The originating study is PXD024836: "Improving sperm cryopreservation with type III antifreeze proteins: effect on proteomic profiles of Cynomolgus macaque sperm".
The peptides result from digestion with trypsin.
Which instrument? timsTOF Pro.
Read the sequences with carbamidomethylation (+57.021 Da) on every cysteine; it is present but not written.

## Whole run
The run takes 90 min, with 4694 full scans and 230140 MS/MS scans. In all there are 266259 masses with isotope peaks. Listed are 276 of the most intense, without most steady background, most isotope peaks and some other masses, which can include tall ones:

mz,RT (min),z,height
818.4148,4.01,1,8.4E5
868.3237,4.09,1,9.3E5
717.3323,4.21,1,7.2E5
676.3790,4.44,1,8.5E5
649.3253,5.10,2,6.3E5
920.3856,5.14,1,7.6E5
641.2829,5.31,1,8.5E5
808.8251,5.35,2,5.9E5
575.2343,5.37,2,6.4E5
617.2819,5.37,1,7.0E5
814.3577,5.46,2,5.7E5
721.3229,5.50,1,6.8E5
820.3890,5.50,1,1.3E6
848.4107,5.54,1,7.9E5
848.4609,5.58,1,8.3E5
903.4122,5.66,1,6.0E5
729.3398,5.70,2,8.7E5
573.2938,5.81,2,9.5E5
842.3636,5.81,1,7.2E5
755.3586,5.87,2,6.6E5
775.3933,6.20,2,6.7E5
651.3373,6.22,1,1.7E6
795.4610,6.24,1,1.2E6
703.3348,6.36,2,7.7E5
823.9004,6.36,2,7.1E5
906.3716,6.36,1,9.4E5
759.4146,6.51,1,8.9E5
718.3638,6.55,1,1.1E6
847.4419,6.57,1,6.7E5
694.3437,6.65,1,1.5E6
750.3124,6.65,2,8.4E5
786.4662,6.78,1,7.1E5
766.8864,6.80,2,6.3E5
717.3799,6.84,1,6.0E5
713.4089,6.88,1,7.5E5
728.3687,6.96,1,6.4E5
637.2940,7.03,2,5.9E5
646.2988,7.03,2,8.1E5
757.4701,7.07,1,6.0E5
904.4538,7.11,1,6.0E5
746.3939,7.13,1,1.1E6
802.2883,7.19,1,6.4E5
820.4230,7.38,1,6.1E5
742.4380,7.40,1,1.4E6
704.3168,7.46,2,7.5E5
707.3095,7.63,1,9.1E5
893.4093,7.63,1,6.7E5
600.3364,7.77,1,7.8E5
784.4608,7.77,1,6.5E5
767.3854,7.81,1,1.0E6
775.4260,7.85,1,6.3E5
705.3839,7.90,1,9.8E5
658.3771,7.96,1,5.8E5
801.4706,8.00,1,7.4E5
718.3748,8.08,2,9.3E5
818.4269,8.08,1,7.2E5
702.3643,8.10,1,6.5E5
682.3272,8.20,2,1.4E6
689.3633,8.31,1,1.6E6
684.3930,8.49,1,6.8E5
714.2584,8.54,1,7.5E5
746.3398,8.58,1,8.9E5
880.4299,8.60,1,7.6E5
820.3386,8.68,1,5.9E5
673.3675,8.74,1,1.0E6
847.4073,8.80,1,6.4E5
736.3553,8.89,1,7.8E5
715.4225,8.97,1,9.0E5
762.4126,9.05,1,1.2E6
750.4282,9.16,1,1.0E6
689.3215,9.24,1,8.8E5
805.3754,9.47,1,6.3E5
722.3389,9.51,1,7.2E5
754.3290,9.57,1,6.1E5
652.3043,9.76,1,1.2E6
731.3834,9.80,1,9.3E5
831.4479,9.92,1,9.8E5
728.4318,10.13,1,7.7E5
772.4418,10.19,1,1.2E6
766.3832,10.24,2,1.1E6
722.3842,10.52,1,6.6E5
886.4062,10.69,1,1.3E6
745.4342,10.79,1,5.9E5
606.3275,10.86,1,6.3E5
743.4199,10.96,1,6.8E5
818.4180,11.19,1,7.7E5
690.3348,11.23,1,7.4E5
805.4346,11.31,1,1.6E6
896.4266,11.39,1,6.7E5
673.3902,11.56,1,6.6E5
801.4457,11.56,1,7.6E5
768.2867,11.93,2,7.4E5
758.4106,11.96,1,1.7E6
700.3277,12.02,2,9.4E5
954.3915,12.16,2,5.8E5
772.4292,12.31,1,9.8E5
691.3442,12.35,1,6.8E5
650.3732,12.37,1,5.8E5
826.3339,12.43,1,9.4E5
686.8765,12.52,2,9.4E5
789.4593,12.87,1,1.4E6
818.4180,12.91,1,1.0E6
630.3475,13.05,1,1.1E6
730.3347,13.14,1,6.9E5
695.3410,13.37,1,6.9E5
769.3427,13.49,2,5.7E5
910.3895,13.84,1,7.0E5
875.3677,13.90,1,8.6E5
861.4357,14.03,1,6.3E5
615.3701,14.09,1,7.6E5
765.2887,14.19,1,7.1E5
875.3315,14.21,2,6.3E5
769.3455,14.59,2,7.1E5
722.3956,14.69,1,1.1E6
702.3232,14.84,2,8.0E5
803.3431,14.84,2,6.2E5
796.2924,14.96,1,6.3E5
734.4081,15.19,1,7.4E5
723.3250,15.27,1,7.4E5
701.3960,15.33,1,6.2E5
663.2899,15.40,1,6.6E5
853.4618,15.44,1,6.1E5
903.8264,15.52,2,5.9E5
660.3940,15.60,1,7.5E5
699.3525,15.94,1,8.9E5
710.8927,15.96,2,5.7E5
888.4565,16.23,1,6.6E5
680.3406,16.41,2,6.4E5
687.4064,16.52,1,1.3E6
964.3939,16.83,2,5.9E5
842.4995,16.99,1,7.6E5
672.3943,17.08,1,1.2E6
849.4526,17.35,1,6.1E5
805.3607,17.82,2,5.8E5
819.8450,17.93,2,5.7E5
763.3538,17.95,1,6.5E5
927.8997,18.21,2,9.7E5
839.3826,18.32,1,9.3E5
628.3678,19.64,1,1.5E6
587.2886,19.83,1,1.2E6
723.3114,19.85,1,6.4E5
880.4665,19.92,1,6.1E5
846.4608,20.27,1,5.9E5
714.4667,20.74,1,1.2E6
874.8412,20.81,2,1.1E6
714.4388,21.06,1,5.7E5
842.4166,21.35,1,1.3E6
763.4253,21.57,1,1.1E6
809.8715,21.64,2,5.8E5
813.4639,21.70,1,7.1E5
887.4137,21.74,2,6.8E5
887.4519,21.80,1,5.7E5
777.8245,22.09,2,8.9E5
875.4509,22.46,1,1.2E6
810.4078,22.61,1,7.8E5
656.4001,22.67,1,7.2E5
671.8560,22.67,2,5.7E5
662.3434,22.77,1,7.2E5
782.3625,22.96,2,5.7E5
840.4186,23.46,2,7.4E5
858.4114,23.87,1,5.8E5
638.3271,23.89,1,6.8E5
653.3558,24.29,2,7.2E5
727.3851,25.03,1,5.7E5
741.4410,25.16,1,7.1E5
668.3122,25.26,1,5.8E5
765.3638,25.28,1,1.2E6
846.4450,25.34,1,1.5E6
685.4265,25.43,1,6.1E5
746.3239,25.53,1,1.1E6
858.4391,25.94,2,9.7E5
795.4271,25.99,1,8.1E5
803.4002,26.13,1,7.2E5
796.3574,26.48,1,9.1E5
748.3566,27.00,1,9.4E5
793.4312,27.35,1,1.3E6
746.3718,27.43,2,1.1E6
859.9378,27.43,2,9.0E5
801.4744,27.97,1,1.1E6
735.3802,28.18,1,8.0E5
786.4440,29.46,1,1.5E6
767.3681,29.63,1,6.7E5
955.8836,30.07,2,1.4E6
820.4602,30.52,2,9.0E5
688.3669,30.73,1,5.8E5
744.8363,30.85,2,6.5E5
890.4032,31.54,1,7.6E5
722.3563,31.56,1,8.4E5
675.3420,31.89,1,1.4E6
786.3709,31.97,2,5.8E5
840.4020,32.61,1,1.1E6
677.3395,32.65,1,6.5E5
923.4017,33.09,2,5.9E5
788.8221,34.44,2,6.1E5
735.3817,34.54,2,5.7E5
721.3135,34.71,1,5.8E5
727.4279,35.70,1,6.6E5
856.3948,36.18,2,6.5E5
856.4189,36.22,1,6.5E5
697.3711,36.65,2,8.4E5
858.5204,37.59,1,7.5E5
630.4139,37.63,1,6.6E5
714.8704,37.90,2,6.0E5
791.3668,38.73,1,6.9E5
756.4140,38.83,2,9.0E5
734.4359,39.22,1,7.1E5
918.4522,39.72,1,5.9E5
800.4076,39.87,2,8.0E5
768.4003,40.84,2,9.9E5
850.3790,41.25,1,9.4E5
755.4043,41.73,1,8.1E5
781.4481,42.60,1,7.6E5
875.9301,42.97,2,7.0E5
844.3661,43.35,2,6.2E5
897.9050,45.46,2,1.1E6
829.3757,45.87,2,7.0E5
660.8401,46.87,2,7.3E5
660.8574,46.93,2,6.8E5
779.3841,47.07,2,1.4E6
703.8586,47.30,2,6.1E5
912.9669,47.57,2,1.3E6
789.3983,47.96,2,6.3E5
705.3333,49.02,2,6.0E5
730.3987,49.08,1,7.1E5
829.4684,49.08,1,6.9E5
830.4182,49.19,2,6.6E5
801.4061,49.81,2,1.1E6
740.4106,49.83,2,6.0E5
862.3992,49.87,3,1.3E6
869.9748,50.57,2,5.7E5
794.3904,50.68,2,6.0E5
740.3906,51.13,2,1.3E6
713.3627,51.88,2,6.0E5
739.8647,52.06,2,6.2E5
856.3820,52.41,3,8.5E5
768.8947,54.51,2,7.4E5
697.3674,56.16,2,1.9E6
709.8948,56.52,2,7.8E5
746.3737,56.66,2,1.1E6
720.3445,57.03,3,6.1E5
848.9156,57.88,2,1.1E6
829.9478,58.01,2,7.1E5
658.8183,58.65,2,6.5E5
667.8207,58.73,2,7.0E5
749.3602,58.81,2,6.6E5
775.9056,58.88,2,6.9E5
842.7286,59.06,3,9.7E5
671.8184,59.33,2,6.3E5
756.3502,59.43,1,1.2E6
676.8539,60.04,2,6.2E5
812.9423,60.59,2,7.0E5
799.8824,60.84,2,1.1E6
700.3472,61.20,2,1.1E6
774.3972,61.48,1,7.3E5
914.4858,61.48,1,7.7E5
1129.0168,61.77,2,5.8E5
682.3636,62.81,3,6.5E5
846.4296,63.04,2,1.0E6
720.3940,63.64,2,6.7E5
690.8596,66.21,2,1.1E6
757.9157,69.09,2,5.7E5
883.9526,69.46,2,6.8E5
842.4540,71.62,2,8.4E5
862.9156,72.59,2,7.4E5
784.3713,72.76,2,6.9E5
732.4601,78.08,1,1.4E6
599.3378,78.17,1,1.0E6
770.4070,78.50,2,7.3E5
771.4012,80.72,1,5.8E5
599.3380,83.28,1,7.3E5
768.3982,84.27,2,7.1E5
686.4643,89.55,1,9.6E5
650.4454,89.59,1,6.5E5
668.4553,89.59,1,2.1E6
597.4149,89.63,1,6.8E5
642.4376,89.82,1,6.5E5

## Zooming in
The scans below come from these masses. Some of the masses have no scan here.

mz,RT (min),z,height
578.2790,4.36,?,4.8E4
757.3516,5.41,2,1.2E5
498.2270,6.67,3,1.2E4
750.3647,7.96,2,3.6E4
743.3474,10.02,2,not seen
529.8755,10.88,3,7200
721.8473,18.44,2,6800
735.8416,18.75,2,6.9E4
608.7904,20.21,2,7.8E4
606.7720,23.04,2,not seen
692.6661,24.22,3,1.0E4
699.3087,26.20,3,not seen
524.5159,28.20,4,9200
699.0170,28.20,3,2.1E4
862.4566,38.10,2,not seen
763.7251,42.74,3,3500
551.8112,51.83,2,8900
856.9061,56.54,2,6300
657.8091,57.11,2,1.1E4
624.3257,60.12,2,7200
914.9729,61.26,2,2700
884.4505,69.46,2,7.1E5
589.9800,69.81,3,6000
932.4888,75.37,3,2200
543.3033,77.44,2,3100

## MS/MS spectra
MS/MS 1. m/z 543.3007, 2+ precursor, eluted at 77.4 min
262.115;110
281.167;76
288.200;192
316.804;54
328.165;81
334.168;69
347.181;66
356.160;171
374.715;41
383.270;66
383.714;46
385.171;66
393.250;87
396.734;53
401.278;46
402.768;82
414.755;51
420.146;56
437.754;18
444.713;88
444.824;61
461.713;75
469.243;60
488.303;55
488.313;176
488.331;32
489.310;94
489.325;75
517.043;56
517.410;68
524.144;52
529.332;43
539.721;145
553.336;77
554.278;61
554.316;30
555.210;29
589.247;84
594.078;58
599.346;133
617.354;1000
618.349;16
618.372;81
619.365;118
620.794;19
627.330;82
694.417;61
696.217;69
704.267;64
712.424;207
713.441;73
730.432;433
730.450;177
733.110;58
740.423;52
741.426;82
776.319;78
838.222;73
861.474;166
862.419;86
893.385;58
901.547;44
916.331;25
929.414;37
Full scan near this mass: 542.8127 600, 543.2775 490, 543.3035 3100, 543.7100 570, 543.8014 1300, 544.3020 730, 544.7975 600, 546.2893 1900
Interpreted peaks: 288.20 [y(2)], 488.31 [y(4)], 617.35 [y(5)], 730.43 [y(6)], 861.47 [y(7)], 356.16 [b(3)], 469.24 [b(4)], 383.27 [y(3)-H2O], 599.35 [y(5)-H2O], 712.42 [y(6)-H2O], 328.17 [a(3)]
Peptide: [Gln->pyro-Glu]-QLMLESIIR
Conf.: 99%

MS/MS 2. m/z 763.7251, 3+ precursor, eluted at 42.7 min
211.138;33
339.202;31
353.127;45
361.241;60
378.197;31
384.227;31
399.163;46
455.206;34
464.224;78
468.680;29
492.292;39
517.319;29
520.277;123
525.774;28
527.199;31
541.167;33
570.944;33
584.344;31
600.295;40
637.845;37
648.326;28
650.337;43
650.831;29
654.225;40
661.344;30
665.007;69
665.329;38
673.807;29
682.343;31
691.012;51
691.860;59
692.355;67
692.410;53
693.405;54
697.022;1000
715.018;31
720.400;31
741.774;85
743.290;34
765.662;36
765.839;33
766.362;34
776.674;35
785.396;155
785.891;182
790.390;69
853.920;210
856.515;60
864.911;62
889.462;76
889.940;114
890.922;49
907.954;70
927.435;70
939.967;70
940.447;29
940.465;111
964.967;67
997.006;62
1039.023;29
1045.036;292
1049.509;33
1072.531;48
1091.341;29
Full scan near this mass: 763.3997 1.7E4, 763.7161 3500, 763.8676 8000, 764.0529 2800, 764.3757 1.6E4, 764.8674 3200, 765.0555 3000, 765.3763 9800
Interpreted peaks: 361.24 [y(3)], 661.34 [y(6)], 790.39 [y(7)], 927.44 [y(8)], 464.22 [y(8)++], 785.40 [y(14)++], 853.92 [y(15)++], 889.46 [y(16)++], 939.97 [y(17)++], 1045.04 [y(19)++], 697.02 [y(19)+++], 720.40 [b(7)], 964.97 [b(18)++], 785.89 [y(14)++ 13C], 940.47 [y(17)++ 13C]
Peptide: SLPITAHPEVFGLHENADITK
Conf.: 90%

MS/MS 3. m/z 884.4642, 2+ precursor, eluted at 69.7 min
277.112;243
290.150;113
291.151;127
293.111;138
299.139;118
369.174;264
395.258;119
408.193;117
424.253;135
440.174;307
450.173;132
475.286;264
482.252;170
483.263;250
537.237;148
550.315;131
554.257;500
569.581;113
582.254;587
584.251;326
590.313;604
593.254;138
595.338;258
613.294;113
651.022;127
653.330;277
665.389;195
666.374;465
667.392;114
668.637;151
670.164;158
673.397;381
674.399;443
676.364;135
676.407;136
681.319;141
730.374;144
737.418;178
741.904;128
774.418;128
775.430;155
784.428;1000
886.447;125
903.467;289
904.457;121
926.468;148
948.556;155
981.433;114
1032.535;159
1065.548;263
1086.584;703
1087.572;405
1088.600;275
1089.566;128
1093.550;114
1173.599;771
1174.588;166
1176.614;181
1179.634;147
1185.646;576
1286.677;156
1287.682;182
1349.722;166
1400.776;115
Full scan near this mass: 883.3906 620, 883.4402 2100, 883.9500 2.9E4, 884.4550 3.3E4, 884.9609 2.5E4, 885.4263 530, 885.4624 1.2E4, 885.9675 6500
Interpreted peaks: 475.29 [y(4)], 590.31 [y(5)], 774.42 [y(7)], 903.47 [y(8)], 1173.60 [y(11)], 1286.68 [y(12)], 784.43 [y(15)++], 369.17 [b(4)], 482.25 [b(5)], 595.34 [b(6)], 666.37 [b(7)], 737.42 [b(8)], 1065.55 [b(11)], 886.45 [y(8)-NH3], 775.43 [y(15)-H2O++], 395.26 [int. PALL], 1287.68 [y(12) 13C]
Peptide: AEPALLAAQEALDTLNK
Conf.: 99%

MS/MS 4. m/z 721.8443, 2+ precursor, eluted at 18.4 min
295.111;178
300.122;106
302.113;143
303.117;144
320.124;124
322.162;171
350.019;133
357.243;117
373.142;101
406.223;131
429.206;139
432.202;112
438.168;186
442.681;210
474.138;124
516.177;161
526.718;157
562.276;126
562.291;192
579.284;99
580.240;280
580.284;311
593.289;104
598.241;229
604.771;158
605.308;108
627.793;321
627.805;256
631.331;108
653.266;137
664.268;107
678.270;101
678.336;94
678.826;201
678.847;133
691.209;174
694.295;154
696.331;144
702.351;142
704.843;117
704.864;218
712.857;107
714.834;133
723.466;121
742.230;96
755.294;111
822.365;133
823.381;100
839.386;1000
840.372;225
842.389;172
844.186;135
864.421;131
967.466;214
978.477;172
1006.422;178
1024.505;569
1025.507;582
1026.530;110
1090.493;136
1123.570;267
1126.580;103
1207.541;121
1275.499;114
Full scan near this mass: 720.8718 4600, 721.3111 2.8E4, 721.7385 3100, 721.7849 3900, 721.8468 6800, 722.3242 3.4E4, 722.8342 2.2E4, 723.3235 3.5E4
Interpreted peaks: 579.28 [y(5)], 839.39 [y(7)], 967.47 [y(8)], 1024.51 [y(9)], 1123.57 [y(10)], 562.29 [y(10)++], 627.81 [y(11)++], 678.34 [y(12)++], 320.12 [b(3)], 864.42 [b(8)], 822.37 [y(7)-NH3], 302.11 [b(3)-H2O], 1207.54 [b(11)-H2O], 604.77 [b(11)-NH3++], 1025.51 [y(9) 13C]
Peptide: STMVGKPYMETAK
Conf.: 99%

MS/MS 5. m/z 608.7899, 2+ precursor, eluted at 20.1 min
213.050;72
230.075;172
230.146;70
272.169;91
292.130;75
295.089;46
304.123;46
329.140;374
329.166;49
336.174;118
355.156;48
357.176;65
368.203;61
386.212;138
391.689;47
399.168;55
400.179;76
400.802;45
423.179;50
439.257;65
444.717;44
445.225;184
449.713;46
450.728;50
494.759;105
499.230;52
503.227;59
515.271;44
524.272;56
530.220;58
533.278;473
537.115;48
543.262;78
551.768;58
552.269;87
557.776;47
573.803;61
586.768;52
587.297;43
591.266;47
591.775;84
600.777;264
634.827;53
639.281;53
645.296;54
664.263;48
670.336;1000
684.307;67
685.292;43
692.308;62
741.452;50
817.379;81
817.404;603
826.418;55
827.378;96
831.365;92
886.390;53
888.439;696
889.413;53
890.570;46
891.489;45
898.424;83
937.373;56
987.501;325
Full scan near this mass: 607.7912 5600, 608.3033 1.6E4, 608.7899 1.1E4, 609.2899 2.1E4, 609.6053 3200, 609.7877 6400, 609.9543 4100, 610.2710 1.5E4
Interpreted peaks: 272.17 [y(2)], 386.21 [y(3)], 533.28 [y(4)], 670.34 [y(5)], 817.40 [y(6)], 888.44 [y(7)], 987.50 [y(8)], 551.77 [y(9)++], 230.08 [b(2)], 329.14 [b(3)], 400.18 [b(4)], 684.31 [b(6)], 831.37 [b(7)], 368.20 [y(3)-H2O], 515.27 [y(4)-H2O], 543.26 [y(9)-NH3++], 213.05 [b(2)-NH3], 530.22 [b(5)-NH3]
Peptide: NDVAFHFNPR
Conf.: 99%

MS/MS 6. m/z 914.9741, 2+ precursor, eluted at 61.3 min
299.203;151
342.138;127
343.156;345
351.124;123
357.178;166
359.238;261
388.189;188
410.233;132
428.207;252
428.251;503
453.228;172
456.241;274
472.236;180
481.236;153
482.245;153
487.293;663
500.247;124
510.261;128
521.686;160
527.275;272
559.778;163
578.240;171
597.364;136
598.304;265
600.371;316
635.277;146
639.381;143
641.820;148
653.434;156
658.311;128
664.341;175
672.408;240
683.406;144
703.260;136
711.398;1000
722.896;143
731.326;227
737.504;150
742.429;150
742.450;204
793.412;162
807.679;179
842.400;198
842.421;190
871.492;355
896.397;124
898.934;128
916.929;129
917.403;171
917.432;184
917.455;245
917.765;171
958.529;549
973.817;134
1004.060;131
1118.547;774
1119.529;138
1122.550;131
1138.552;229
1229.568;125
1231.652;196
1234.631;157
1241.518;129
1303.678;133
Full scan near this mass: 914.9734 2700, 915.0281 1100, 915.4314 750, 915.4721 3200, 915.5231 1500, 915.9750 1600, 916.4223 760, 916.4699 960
Interpreted peaks: 359.24 [y(3)], 487.29 [y(4)], 600.37 [y(5)], 742.45 [y(7)], 871.49 [y(8)], 958.53 [y(9)], 1118.55 [y(10)], 559.78 [y(10)++], 1231.65 [y(11)], 343.16 [b(4)], 456.24 [b(5)], 527.28 [b(6)], 598.30 [b(7)], 711.40 [b(8)], 1229.57 [b(13)], 683.41 [a(8)]
Peptide: VGADLAALCSEAALQAIR
Conf.: 99%

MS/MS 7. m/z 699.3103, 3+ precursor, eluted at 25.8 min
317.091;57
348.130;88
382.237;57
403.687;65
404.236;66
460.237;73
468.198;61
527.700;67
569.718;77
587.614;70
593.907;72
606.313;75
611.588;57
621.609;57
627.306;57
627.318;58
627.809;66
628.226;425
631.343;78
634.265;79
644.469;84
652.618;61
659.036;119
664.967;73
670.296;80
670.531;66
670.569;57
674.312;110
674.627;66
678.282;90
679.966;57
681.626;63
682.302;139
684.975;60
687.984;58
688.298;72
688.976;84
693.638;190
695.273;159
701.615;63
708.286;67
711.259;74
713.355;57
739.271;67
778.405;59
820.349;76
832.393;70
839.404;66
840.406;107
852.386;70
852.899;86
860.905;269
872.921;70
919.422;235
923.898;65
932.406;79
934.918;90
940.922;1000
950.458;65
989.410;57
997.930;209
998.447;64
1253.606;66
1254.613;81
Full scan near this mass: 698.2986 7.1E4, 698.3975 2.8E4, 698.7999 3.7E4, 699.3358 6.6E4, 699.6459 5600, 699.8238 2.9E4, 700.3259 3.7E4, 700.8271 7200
Interpreted peaks: 460.24 [y(4)], 631.34 [y(5)], 778.41 [y(6)], 1253.61 [y(11)], 627.32 [y(11)++], 832.39 [y(14)++], 860.91 [y(15)++], 940.92 [y(16)++], 670.30 [y(17)+++], 852.39 [y(15)-NH3++], 932.41 [y(16)-NH3++], 569.72 [b(11)-NH3++], 348.13 [a(3)], 693.64 [precursor-NH3+++], 468.20 [int. GCLH], 1254.61 [y(11) 13C]
Peptide: SQCGCLHPAGSYFK[Carbamyl]VGER
Conf.: 35%

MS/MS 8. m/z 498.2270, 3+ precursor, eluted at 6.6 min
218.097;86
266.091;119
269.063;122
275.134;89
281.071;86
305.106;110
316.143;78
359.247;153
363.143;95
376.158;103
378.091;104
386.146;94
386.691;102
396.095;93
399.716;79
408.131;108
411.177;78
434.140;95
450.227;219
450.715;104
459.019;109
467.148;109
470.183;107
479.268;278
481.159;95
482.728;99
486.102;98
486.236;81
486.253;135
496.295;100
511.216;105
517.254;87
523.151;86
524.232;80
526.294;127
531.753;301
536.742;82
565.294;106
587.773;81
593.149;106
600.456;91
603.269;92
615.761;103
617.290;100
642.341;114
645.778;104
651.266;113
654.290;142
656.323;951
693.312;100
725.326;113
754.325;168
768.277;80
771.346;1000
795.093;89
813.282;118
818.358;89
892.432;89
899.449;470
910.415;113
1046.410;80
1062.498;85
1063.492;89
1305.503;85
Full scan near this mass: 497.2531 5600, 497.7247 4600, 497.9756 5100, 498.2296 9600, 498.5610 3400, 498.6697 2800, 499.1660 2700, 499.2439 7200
Interpreted peaks: 359.25 [y(3)], 496.30 [y(4)], 656.32 [y(5)], 771.35 [y(6)], 899.45 [y(7)], 450.23 [y(7)++], 1062.50 [y(8)], 531.75 [y(8)++], 479.27 [y(4)-NH3], 754.33 [y(6)-NH3], 587.77 [y(9)-NH3++], 615.76 [b(10)-NH3++], 651.27 [b(11)-NH3++], 411.18 [int. CHL]
Peptide: SVDEYKDCHLAR
Conf.: 99%

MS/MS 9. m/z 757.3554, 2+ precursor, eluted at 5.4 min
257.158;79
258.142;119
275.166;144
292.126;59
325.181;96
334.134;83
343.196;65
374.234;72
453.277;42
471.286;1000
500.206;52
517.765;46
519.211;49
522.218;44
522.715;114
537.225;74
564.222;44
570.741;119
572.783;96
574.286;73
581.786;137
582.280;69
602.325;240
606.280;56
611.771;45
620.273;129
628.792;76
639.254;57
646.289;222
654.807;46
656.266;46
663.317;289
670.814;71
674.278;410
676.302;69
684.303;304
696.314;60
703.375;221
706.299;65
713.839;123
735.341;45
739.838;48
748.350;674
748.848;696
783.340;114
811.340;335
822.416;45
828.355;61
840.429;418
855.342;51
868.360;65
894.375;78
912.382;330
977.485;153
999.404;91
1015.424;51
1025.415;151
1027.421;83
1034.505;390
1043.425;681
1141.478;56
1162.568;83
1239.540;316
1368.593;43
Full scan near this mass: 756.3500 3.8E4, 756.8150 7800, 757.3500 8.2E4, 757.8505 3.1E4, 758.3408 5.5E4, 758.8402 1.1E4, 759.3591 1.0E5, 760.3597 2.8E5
Interpreted peaks: 275.17 [y(2)], 374.23 [y(3)], 471.29 [y(4)], 602.33 [y(5)], 703.38 [y(6)], 840.43 [y(7)], 977.49 [y(8)], 1034.51 [y(9)], 1162.57 [y(10)], 581.79 [y(10)++], 663.32 [y(11)++], 713.84 [y(12)++], 537.23 [b(5)], 674.28 [b(6)], 811.34 [b(7)], 912.38 [b(8)], 1043.43 [b(9)], 522.22 [b(9)++], 570.74 [b(10)++], 1239.54 [b(11)], 620.27 [b(11)++], 684.30 [b(12)++], 257.16 [y(2)-H2O], 258.14 [y(2)-NH3], 453.28 [y(4)-H2O], 822.42 [y(7)-H2O], 572.78 [y(10)-H2O++], 654.81 [y(11)-NH3++], 334.13 [b(3)-H2O], 519.21 [b(5)-H2O], 656.27 [b(6)-H2O], 894.38 [b(8)-H2O], 1025.42 [b(9)-H2O], 646.29 [a(6)], 783.34 [a(7)], 1015.42 [a(9)], 748.35 [precursor-H2O++], 748.85 [precursor-NH3++], 292.13 [int. YQ], 325.18 [int. PVQ]
Peptide: STYQGHHTMPVQK
Conf.: 99%

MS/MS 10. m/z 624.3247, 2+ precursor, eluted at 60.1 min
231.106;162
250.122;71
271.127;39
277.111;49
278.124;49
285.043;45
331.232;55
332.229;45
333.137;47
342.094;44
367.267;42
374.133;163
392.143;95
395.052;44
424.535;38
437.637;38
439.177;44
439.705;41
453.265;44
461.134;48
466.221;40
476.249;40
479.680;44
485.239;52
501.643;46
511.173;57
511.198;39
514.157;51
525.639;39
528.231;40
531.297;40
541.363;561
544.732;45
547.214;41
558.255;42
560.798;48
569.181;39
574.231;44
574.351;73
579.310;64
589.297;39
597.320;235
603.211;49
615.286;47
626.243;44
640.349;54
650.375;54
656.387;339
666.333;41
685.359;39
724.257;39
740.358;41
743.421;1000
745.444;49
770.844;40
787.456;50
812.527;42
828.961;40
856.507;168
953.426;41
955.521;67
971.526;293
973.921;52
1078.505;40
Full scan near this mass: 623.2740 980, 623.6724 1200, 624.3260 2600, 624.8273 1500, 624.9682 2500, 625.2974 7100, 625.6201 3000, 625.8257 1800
Interpreted peaks: 331.23 [y(3)], 541.36 [y(5)], 656.39 [y(6)], 743.42 [y(7)], 856.51 [y(8)], 971.53 [y(9)], 277.11 [b(2)], 392.14 [b(3)], 374.13 [b(3)-H2O]
Peptide: EFDLSDPLALK
Conf.: 99%

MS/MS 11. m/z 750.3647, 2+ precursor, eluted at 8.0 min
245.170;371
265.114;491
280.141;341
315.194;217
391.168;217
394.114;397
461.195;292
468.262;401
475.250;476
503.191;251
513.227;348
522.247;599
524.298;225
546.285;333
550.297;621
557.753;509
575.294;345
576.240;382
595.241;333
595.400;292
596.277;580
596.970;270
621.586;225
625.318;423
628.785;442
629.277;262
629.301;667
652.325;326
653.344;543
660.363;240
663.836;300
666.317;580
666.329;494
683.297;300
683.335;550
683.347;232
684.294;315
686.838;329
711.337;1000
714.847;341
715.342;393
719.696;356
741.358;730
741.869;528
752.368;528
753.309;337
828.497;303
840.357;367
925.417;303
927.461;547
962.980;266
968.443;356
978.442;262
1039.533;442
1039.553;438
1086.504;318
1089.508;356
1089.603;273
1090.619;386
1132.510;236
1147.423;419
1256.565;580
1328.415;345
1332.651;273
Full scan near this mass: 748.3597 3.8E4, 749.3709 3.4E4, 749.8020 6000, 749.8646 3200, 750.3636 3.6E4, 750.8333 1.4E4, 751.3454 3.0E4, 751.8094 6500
Interpreted peaks: 315.19 [y(3)], 660.36 [y(6)], 1039.55 [y(9)], 666.33 [y(11)++], 714.85 [y(12)++], 461.20 [b(4)], 711.34 [b(6)], 557.75 [b(9)++], 1256.57 [b(11)], 628.79 [b(11)++], 683.35 [a(6)], 741.36 [precursor-H2O++], 741.87 [precursor-NH3++]
Peptide: APYELHEHHAAPK
Conf.: 99%

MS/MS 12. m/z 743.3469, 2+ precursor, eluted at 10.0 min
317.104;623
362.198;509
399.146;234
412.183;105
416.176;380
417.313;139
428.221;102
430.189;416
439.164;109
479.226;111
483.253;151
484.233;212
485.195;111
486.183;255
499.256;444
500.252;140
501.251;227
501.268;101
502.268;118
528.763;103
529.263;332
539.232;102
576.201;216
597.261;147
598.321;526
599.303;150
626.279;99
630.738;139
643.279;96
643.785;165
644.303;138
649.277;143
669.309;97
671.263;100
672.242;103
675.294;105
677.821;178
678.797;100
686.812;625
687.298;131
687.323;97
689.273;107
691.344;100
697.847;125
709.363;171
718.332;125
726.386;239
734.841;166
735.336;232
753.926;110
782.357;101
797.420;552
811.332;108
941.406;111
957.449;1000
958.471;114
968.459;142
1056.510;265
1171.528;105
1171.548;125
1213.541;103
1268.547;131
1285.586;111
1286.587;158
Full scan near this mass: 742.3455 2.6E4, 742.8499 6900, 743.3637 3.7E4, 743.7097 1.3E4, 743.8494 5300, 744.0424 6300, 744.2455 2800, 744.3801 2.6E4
Interpreted peaks: 362.20 [y(3)], 499.26 [y(4)], 598.32 [y(5)], 726.39 [y(6)], 797.42 [y(7)], 957.45 [y(8)], 479.23 [y(8)++], 1056.51 [y(9)], 528.76 [y(9)++], 1171.55 [y(10)], 1285.59 [y(11)], 686.81 [y(12)++], 430.19 [b(4)], 529.26 [b(5)], 689.27 [b(6)], 709.36 [y(6)-NH3], 1268.55 [y(11)-NH3], 677.82 [y(12)-H2O++], 412.18 [b(4)-H2O], 671.26 [b(6)-H2O], 597.26 [b(11)-H2O++], 734.84 [precursor-NH3++], 317.10 [int. SND], 416.18 [int. SNDV], 735.34 [precursor-NH3++ 13C], 1286.59 [y(11) 13C]
Peptide: ISNDVCAQVHSQK
Conf.: 99%

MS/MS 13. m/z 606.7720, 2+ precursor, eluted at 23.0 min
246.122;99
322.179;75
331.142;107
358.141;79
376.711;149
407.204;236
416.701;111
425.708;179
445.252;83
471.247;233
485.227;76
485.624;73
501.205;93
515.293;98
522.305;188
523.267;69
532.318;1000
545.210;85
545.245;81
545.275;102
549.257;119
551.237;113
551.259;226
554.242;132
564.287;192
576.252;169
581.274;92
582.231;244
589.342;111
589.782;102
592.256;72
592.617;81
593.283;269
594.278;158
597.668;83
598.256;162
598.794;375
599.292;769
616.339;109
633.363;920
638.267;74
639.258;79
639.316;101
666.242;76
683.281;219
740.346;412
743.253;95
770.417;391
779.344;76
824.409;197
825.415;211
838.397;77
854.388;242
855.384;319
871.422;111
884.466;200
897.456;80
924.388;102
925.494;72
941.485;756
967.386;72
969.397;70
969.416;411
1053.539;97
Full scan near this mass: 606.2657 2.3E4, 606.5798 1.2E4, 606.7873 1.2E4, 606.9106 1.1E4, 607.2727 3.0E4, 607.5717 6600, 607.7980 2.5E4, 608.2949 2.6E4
Interpreted peaks: 407.20 [y(3)], 593.28 [y(4)], 740.35 [y(5)], 854.39 [y(6)], 969.42 [y(7)], 549.26 [y(8)++], 576.25 [y(4)-NH3], 598.26 [precursor-NH3++]
Peptide: DKDNFWMTR
Conf.: 95%

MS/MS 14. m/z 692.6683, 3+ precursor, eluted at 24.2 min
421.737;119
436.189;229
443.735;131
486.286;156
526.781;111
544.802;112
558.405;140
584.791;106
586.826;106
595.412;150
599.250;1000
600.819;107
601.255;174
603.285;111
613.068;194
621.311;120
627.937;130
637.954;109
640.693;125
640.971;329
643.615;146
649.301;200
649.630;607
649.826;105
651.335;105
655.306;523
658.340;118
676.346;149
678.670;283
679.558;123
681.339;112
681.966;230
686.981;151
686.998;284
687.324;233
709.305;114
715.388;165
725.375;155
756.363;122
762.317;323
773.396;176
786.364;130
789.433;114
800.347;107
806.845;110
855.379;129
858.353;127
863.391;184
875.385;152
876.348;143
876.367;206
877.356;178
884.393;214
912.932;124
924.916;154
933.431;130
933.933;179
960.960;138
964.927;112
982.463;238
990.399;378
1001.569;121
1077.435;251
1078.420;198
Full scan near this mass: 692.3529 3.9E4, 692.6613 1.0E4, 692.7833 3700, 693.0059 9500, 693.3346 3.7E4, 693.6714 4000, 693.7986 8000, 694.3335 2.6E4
Interpreted peaks: 436.19 [y(3)], 599.25 [y(4)], 762.32 [y(5)], 876.37 [y(6)], 990.40 [y(7)], 1077.44 [y(8)], 806.85 [y(12)++], 855.38 [y(13)++], 933.43 [y(15)++], 715.39 [b(7)], 443.74 [b(8)++], 600.82 [b(11)++], 858.35 [y(6)-H2O], 875.39 [y(14)-NH3++], 924.92 [y(15)-NH3++], 687.00 [precursor-NH3+++], 933.93 [y(15)++ 13C]
Peptide: LPVGPNHK[Carbamyl]LSNNYYCTR
Conf.: 90%

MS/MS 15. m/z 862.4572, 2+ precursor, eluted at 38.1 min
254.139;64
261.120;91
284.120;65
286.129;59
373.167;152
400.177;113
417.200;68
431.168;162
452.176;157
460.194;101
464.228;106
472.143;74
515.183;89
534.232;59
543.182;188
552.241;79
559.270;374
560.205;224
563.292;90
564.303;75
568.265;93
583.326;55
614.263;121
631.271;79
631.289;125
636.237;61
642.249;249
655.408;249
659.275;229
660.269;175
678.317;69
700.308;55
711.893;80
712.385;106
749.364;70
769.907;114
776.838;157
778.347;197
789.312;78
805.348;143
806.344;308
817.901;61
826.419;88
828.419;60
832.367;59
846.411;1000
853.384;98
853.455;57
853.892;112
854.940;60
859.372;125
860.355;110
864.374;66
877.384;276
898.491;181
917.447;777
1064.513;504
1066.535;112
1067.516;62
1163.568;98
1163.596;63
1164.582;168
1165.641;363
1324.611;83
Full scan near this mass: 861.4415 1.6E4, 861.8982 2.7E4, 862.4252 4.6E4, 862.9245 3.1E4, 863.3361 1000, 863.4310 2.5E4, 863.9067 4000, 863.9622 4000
Interpreted peaks: 655.41 [y(6)], 898.49 [y(9)], 1165.64 [y(12)], 583.33 [y(12)++], 711.89 [y(14)++], 431.17 [b(4)], 559.27 [b(5)], 826.42 [b(8)], 284.12 [b(3)-H2O], 853.46 [precursor-H2O++]
Peptide: VSDEKPGIGGEPLLGQK
Conf.: 75%

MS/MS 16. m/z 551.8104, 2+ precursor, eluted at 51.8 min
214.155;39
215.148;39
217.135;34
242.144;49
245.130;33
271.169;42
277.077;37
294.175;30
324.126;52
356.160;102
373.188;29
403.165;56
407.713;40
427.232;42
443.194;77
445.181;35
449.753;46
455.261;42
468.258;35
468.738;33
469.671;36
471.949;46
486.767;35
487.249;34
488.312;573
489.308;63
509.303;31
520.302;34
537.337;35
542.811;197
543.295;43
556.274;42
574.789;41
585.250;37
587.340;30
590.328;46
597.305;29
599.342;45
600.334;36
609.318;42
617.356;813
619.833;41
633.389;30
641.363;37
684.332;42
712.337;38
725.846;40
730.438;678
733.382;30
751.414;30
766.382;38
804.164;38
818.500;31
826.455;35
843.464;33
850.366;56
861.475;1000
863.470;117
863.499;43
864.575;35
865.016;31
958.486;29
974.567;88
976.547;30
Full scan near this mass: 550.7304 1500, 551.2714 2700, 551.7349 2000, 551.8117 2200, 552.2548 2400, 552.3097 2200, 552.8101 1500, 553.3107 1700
Relative to scan 1, the neutral mass is about 17.02 Da heavier. Shared peaks include scan 1's y(4), y(5), y(6) and y(7). Moved by the same mass: that scan's b(3) to 373.19.
Interpreted peaks: 488.31 [y(4)], 617.36 [y(5)], 730.44 [y(6)], 861.48 [y(7)], 974.57 [y(8)], 242.14 [b(2)], 373.19 [b(3)], 271.17 [y(2)-NH3], 599.34 [y(5)-H2O], 600.33 [y(5)-NH3], 843.46 [y(7)-H2O], 356.16 [b(3)-NH3], 468.26 [b(4)-H2O], 597.31 [b(5)-H2O], 684.33 [b(6)-H2O], 214.16 [a(2)], 542.81 [precursor-H2O++], 543.30 [precursor-NH3++], 217.14 [int. LM-CO], 245.13 [int. LM]
Peptide: QLMLESIIR
Conf.: 99%

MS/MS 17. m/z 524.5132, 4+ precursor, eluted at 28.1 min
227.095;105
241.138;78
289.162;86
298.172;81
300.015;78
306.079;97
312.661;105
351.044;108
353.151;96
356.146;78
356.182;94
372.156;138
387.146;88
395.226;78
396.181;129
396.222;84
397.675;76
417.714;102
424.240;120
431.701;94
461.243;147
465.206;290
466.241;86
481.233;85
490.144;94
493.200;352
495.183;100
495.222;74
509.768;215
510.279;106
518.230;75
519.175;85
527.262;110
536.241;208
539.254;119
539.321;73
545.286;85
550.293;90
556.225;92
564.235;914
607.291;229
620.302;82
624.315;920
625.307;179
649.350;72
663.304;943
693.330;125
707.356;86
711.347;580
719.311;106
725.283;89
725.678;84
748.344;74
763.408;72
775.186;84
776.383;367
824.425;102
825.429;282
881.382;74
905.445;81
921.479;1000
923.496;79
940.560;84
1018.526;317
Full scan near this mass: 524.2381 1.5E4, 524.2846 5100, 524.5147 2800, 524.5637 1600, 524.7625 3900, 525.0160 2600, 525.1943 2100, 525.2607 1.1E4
Interpreted peaks: 289.16 [y(2)], 527.26 [y(4)], 624.32 [y(5)], 312.66 [y(5)++], 711.35 [y(6)], 356.18 [y(6)++], 824.43 [y(7)], 921.48 [y(8)], 461.24 [y(8)++], 1018.53 [y(9)], 509.77 [y(9)++], 356.15 [b(3)], 493.20 [b(4)], 564.24 [b(5)], 663.30 [b(6)], 776.38 [b(7)], 539.25 [b(10)++], 607.29 [y(5)-NH3], 693.33 [y(6)-H2O], 465.21 [a(4)], 536.24 [a(5)], 298.17 [int. PLS], 353.15 [int. HTN], 395.23 [int. PPLS]
Peptide: PEEHAVLVSDPPLSPHTNR
Conf.: 99%

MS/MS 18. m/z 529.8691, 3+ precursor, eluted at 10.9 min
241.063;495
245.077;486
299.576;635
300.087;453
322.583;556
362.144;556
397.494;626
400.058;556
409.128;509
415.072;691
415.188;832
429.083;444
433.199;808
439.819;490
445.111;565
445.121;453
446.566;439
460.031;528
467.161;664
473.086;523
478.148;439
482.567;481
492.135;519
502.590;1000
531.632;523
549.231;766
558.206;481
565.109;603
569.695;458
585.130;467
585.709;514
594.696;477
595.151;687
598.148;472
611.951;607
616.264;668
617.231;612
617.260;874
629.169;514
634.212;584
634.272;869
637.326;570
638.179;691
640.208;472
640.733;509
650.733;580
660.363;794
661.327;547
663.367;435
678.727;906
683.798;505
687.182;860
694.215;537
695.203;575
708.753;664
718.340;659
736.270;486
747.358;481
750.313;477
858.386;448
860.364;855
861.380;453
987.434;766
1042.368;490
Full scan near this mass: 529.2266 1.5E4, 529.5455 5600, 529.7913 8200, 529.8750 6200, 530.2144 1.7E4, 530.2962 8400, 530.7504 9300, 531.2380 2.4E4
Interpreted peaks: no ion series assigned
Peptide: unassigned

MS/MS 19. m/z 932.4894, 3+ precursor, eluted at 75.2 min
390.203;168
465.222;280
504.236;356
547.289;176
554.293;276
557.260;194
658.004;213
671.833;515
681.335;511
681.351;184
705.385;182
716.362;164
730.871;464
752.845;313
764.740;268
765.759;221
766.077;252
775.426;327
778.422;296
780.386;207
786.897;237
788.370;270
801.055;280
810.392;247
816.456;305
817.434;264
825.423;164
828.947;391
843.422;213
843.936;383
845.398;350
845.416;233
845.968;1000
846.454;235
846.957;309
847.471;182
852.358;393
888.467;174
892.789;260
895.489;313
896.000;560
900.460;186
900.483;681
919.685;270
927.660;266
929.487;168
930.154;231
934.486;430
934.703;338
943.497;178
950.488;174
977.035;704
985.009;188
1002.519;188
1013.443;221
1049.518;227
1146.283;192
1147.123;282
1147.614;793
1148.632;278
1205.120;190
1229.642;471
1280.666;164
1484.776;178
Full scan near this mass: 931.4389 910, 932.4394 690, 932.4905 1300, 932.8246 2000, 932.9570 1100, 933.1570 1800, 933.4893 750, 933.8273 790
Interpreted peaks: 845.97 [y(16)++], 895.49 [y(17)++], 977.04 [y(18)++], 390.20 [b(3)], 504.24 [b(4)], 843.42 [b(7)], 825.42 [b(7)-H2O]
Peptide: FLENPELYVPPLAPHPLPPADMIPK
Conf.: 60%

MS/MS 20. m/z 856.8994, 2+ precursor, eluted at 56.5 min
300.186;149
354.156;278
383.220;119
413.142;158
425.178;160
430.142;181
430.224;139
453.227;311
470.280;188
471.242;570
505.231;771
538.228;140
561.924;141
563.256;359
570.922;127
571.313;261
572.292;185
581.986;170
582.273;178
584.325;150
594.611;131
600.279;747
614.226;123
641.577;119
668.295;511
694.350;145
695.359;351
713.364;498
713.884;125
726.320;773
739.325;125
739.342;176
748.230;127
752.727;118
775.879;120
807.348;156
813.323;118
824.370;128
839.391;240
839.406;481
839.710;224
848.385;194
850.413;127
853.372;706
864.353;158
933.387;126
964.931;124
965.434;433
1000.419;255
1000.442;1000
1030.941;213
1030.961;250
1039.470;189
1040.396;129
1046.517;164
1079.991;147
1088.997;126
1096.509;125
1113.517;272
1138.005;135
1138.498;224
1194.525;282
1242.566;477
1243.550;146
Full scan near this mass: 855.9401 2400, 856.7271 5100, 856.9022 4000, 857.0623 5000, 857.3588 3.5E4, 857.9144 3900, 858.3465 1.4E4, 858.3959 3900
Interpreted peaks: 505.23 [y(4)], 668.30 [y(5)], 739.33 [y(6)], 853.37 [y(7)], 1000.44 [y(8)], 1113.52 [y(9)], 1242.57 [y(10)], 471.24 [b(4)], 600.28 [b(5)], 713.36 [b(6)], 1096.51 [y(9)-NH3], 453.23 [b(4)-H2O], 582.27 [b(5)-H2O], 695.36 [b(6)-H2O], 572.29 [a(5)], 848.39 [precursor-NH3++]
Peptide: EEIVEIFNAYSENR
Conf.: 99%

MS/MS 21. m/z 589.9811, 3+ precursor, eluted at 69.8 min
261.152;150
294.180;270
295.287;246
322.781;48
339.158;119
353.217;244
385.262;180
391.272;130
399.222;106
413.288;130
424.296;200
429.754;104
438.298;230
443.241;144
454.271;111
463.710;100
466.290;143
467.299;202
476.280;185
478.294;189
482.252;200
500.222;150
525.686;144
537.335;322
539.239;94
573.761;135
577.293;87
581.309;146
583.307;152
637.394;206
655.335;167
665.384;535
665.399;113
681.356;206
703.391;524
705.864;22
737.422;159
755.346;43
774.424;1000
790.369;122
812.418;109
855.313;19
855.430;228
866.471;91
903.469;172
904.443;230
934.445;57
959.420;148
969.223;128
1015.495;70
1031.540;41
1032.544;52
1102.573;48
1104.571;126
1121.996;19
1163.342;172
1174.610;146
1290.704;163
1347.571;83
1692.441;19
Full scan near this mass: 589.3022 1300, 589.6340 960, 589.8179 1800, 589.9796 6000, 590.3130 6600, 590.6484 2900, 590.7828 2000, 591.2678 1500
Same neutral mass as scan 3, at another charge and at about the same time. Recurring here: that scan's b(5), b(8), y(7) and y(8).
Interpreted peaks: 261.15 [y(2)], 703.39 [y(6)], 774.42 [y(7)], 903.47 [y(8)], 1031.54 [y(9)], 1102.57 [y(10)], 482.25 [b(5)], 737.42 [b(8)], 443.24 [y(8)-H2O++], 537.34 [int. PALLAA], 1032.54 [y(9) 13C]
Peptide: AEPALLAAQEALDTLNK
Conf.: 90%

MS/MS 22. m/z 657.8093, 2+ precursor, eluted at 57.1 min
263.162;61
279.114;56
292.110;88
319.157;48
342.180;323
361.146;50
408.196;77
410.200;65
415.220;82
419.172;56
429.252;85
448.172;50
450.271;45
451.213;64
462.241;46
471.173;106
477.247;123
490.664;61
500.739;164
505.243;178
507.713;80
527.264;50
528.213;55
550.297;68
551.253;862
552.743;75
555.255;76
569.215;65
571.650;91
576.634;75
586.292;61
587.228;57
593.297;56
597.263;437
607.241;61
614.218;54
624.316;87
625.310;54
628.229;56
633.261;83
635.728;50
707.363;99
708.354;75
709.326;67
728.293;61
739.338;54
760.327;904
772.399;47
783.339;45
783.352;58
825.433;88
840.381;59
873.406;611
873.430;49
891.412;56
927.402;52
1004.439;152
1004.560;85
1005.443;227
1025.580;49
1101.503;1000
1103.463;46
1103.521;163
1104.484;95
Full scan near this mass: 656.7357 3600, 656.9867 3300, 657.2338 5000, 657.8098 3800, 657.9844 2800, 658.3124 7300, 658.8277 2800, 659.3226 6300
Interpreted peaks: 319.16 [y(3)], 597.26 [y(5)], 760.33 [y(6)], 873.41 [y(7)], 1004.44 [y(8)], 1101.50 [y(9)], 551.25 [y(9)++], 279.11 [int. FM], 342.18 [int. PML], 505.24 [int. PMLY], 555.26 [int. MLYF], 783.35 [int. PMLYFM]
Peptide: NVPMLYFMGDK
Conf.: 99%

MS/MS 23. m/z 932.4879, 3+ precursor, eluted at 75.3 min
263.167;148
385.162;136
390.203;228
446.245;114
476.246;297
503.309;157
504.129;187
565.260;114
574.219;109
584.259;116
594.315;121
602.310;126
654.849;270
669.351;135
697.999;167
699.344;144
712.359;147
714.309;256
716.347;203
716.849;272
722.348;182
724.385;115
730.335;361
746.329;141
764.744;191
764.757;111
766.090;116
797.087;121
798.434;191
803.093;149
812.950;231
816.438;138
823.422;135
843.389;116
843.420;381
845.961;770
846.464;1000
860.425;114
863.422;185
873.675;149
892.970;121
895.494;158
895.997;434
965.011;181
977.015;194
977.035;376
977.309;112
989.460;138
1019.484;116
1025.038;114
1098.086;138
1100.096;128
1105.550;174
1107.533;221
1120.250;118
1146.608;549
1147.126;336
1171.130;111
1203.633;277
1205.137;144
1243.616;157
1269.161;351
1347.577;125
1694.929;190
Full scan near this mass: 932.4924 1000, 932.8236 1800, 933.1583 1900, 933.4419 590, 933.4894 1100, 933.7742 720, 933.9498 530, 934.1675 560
Interpreted peaks: 845.96 [y(16)++], 895.49 [y(17)++], 977.04 [y(18)++], 1098.09 [y(20)++], 1146.61 [y(21)++], 1203.63 [y(22)++], 390.20 [b(3)], 730.34 [b(6)], 843.42 [b(7)], 1105.55 [b(9)], 1025.04 [y(19)-NH3++], 584.26 [b(5)-NH3], 989.46 [b(8)-NH3], 602.31 [int. PELYV], 846.46 [y(16)++ 13C]
Peptide: FLENPELYVPPLAPHPLPPADMIPK
Conf.: 90%

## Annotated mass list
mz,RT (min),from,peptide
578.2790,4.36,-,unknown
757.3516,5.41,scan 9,STYQGHHTMPVQK
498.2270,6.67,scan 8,SVDEYKDCHLAR
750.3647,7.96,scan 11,APYELHEHHAAPK
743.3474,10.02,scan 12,ISNDVCAQVHSQK
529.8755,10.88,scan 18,unknown
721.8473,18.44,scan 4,STMVGKPYMETAK
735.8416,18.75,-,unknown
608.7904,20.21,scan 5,NDVAFHFNPR
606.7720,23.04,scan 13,DKDNFWMTR
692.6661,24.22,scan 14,LPVGPNHK[Carbamyl]LSNNYYCTR
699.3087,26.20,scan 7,SQCGCLHPAGSYFK[Carbamyl]VGER (only a guess)
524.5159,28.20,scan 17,PEEHAVLVSDPPLSPHTNR
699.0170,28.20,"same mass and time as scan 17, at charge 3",PEEHAVLVSDPPLSPHTNR
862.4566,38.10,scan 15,VSDEKPGIGGEPLLGQK (uncertain)
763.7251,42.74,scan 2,SLPITAHPEVFGLHENADITK
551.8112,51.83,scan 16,QLMLESIIR
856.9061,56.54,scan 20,EEIVEIFNAYSENR
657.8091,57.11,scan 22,NVPMLYFMGDK
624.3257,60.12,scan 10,EFDLSDPLALK
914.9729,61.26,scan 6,VGADLAALCSEAALQAIR
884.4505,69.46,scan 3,AEPALLAAQEALDTLNK
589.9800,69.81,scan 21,AEPALLAAQEALDTLNK
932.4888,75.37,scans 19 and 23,FLENPELYVPPLAPHPLPPADMIPK
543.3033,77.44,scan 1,[Gln->pyro-Glu]-QLMLESIIR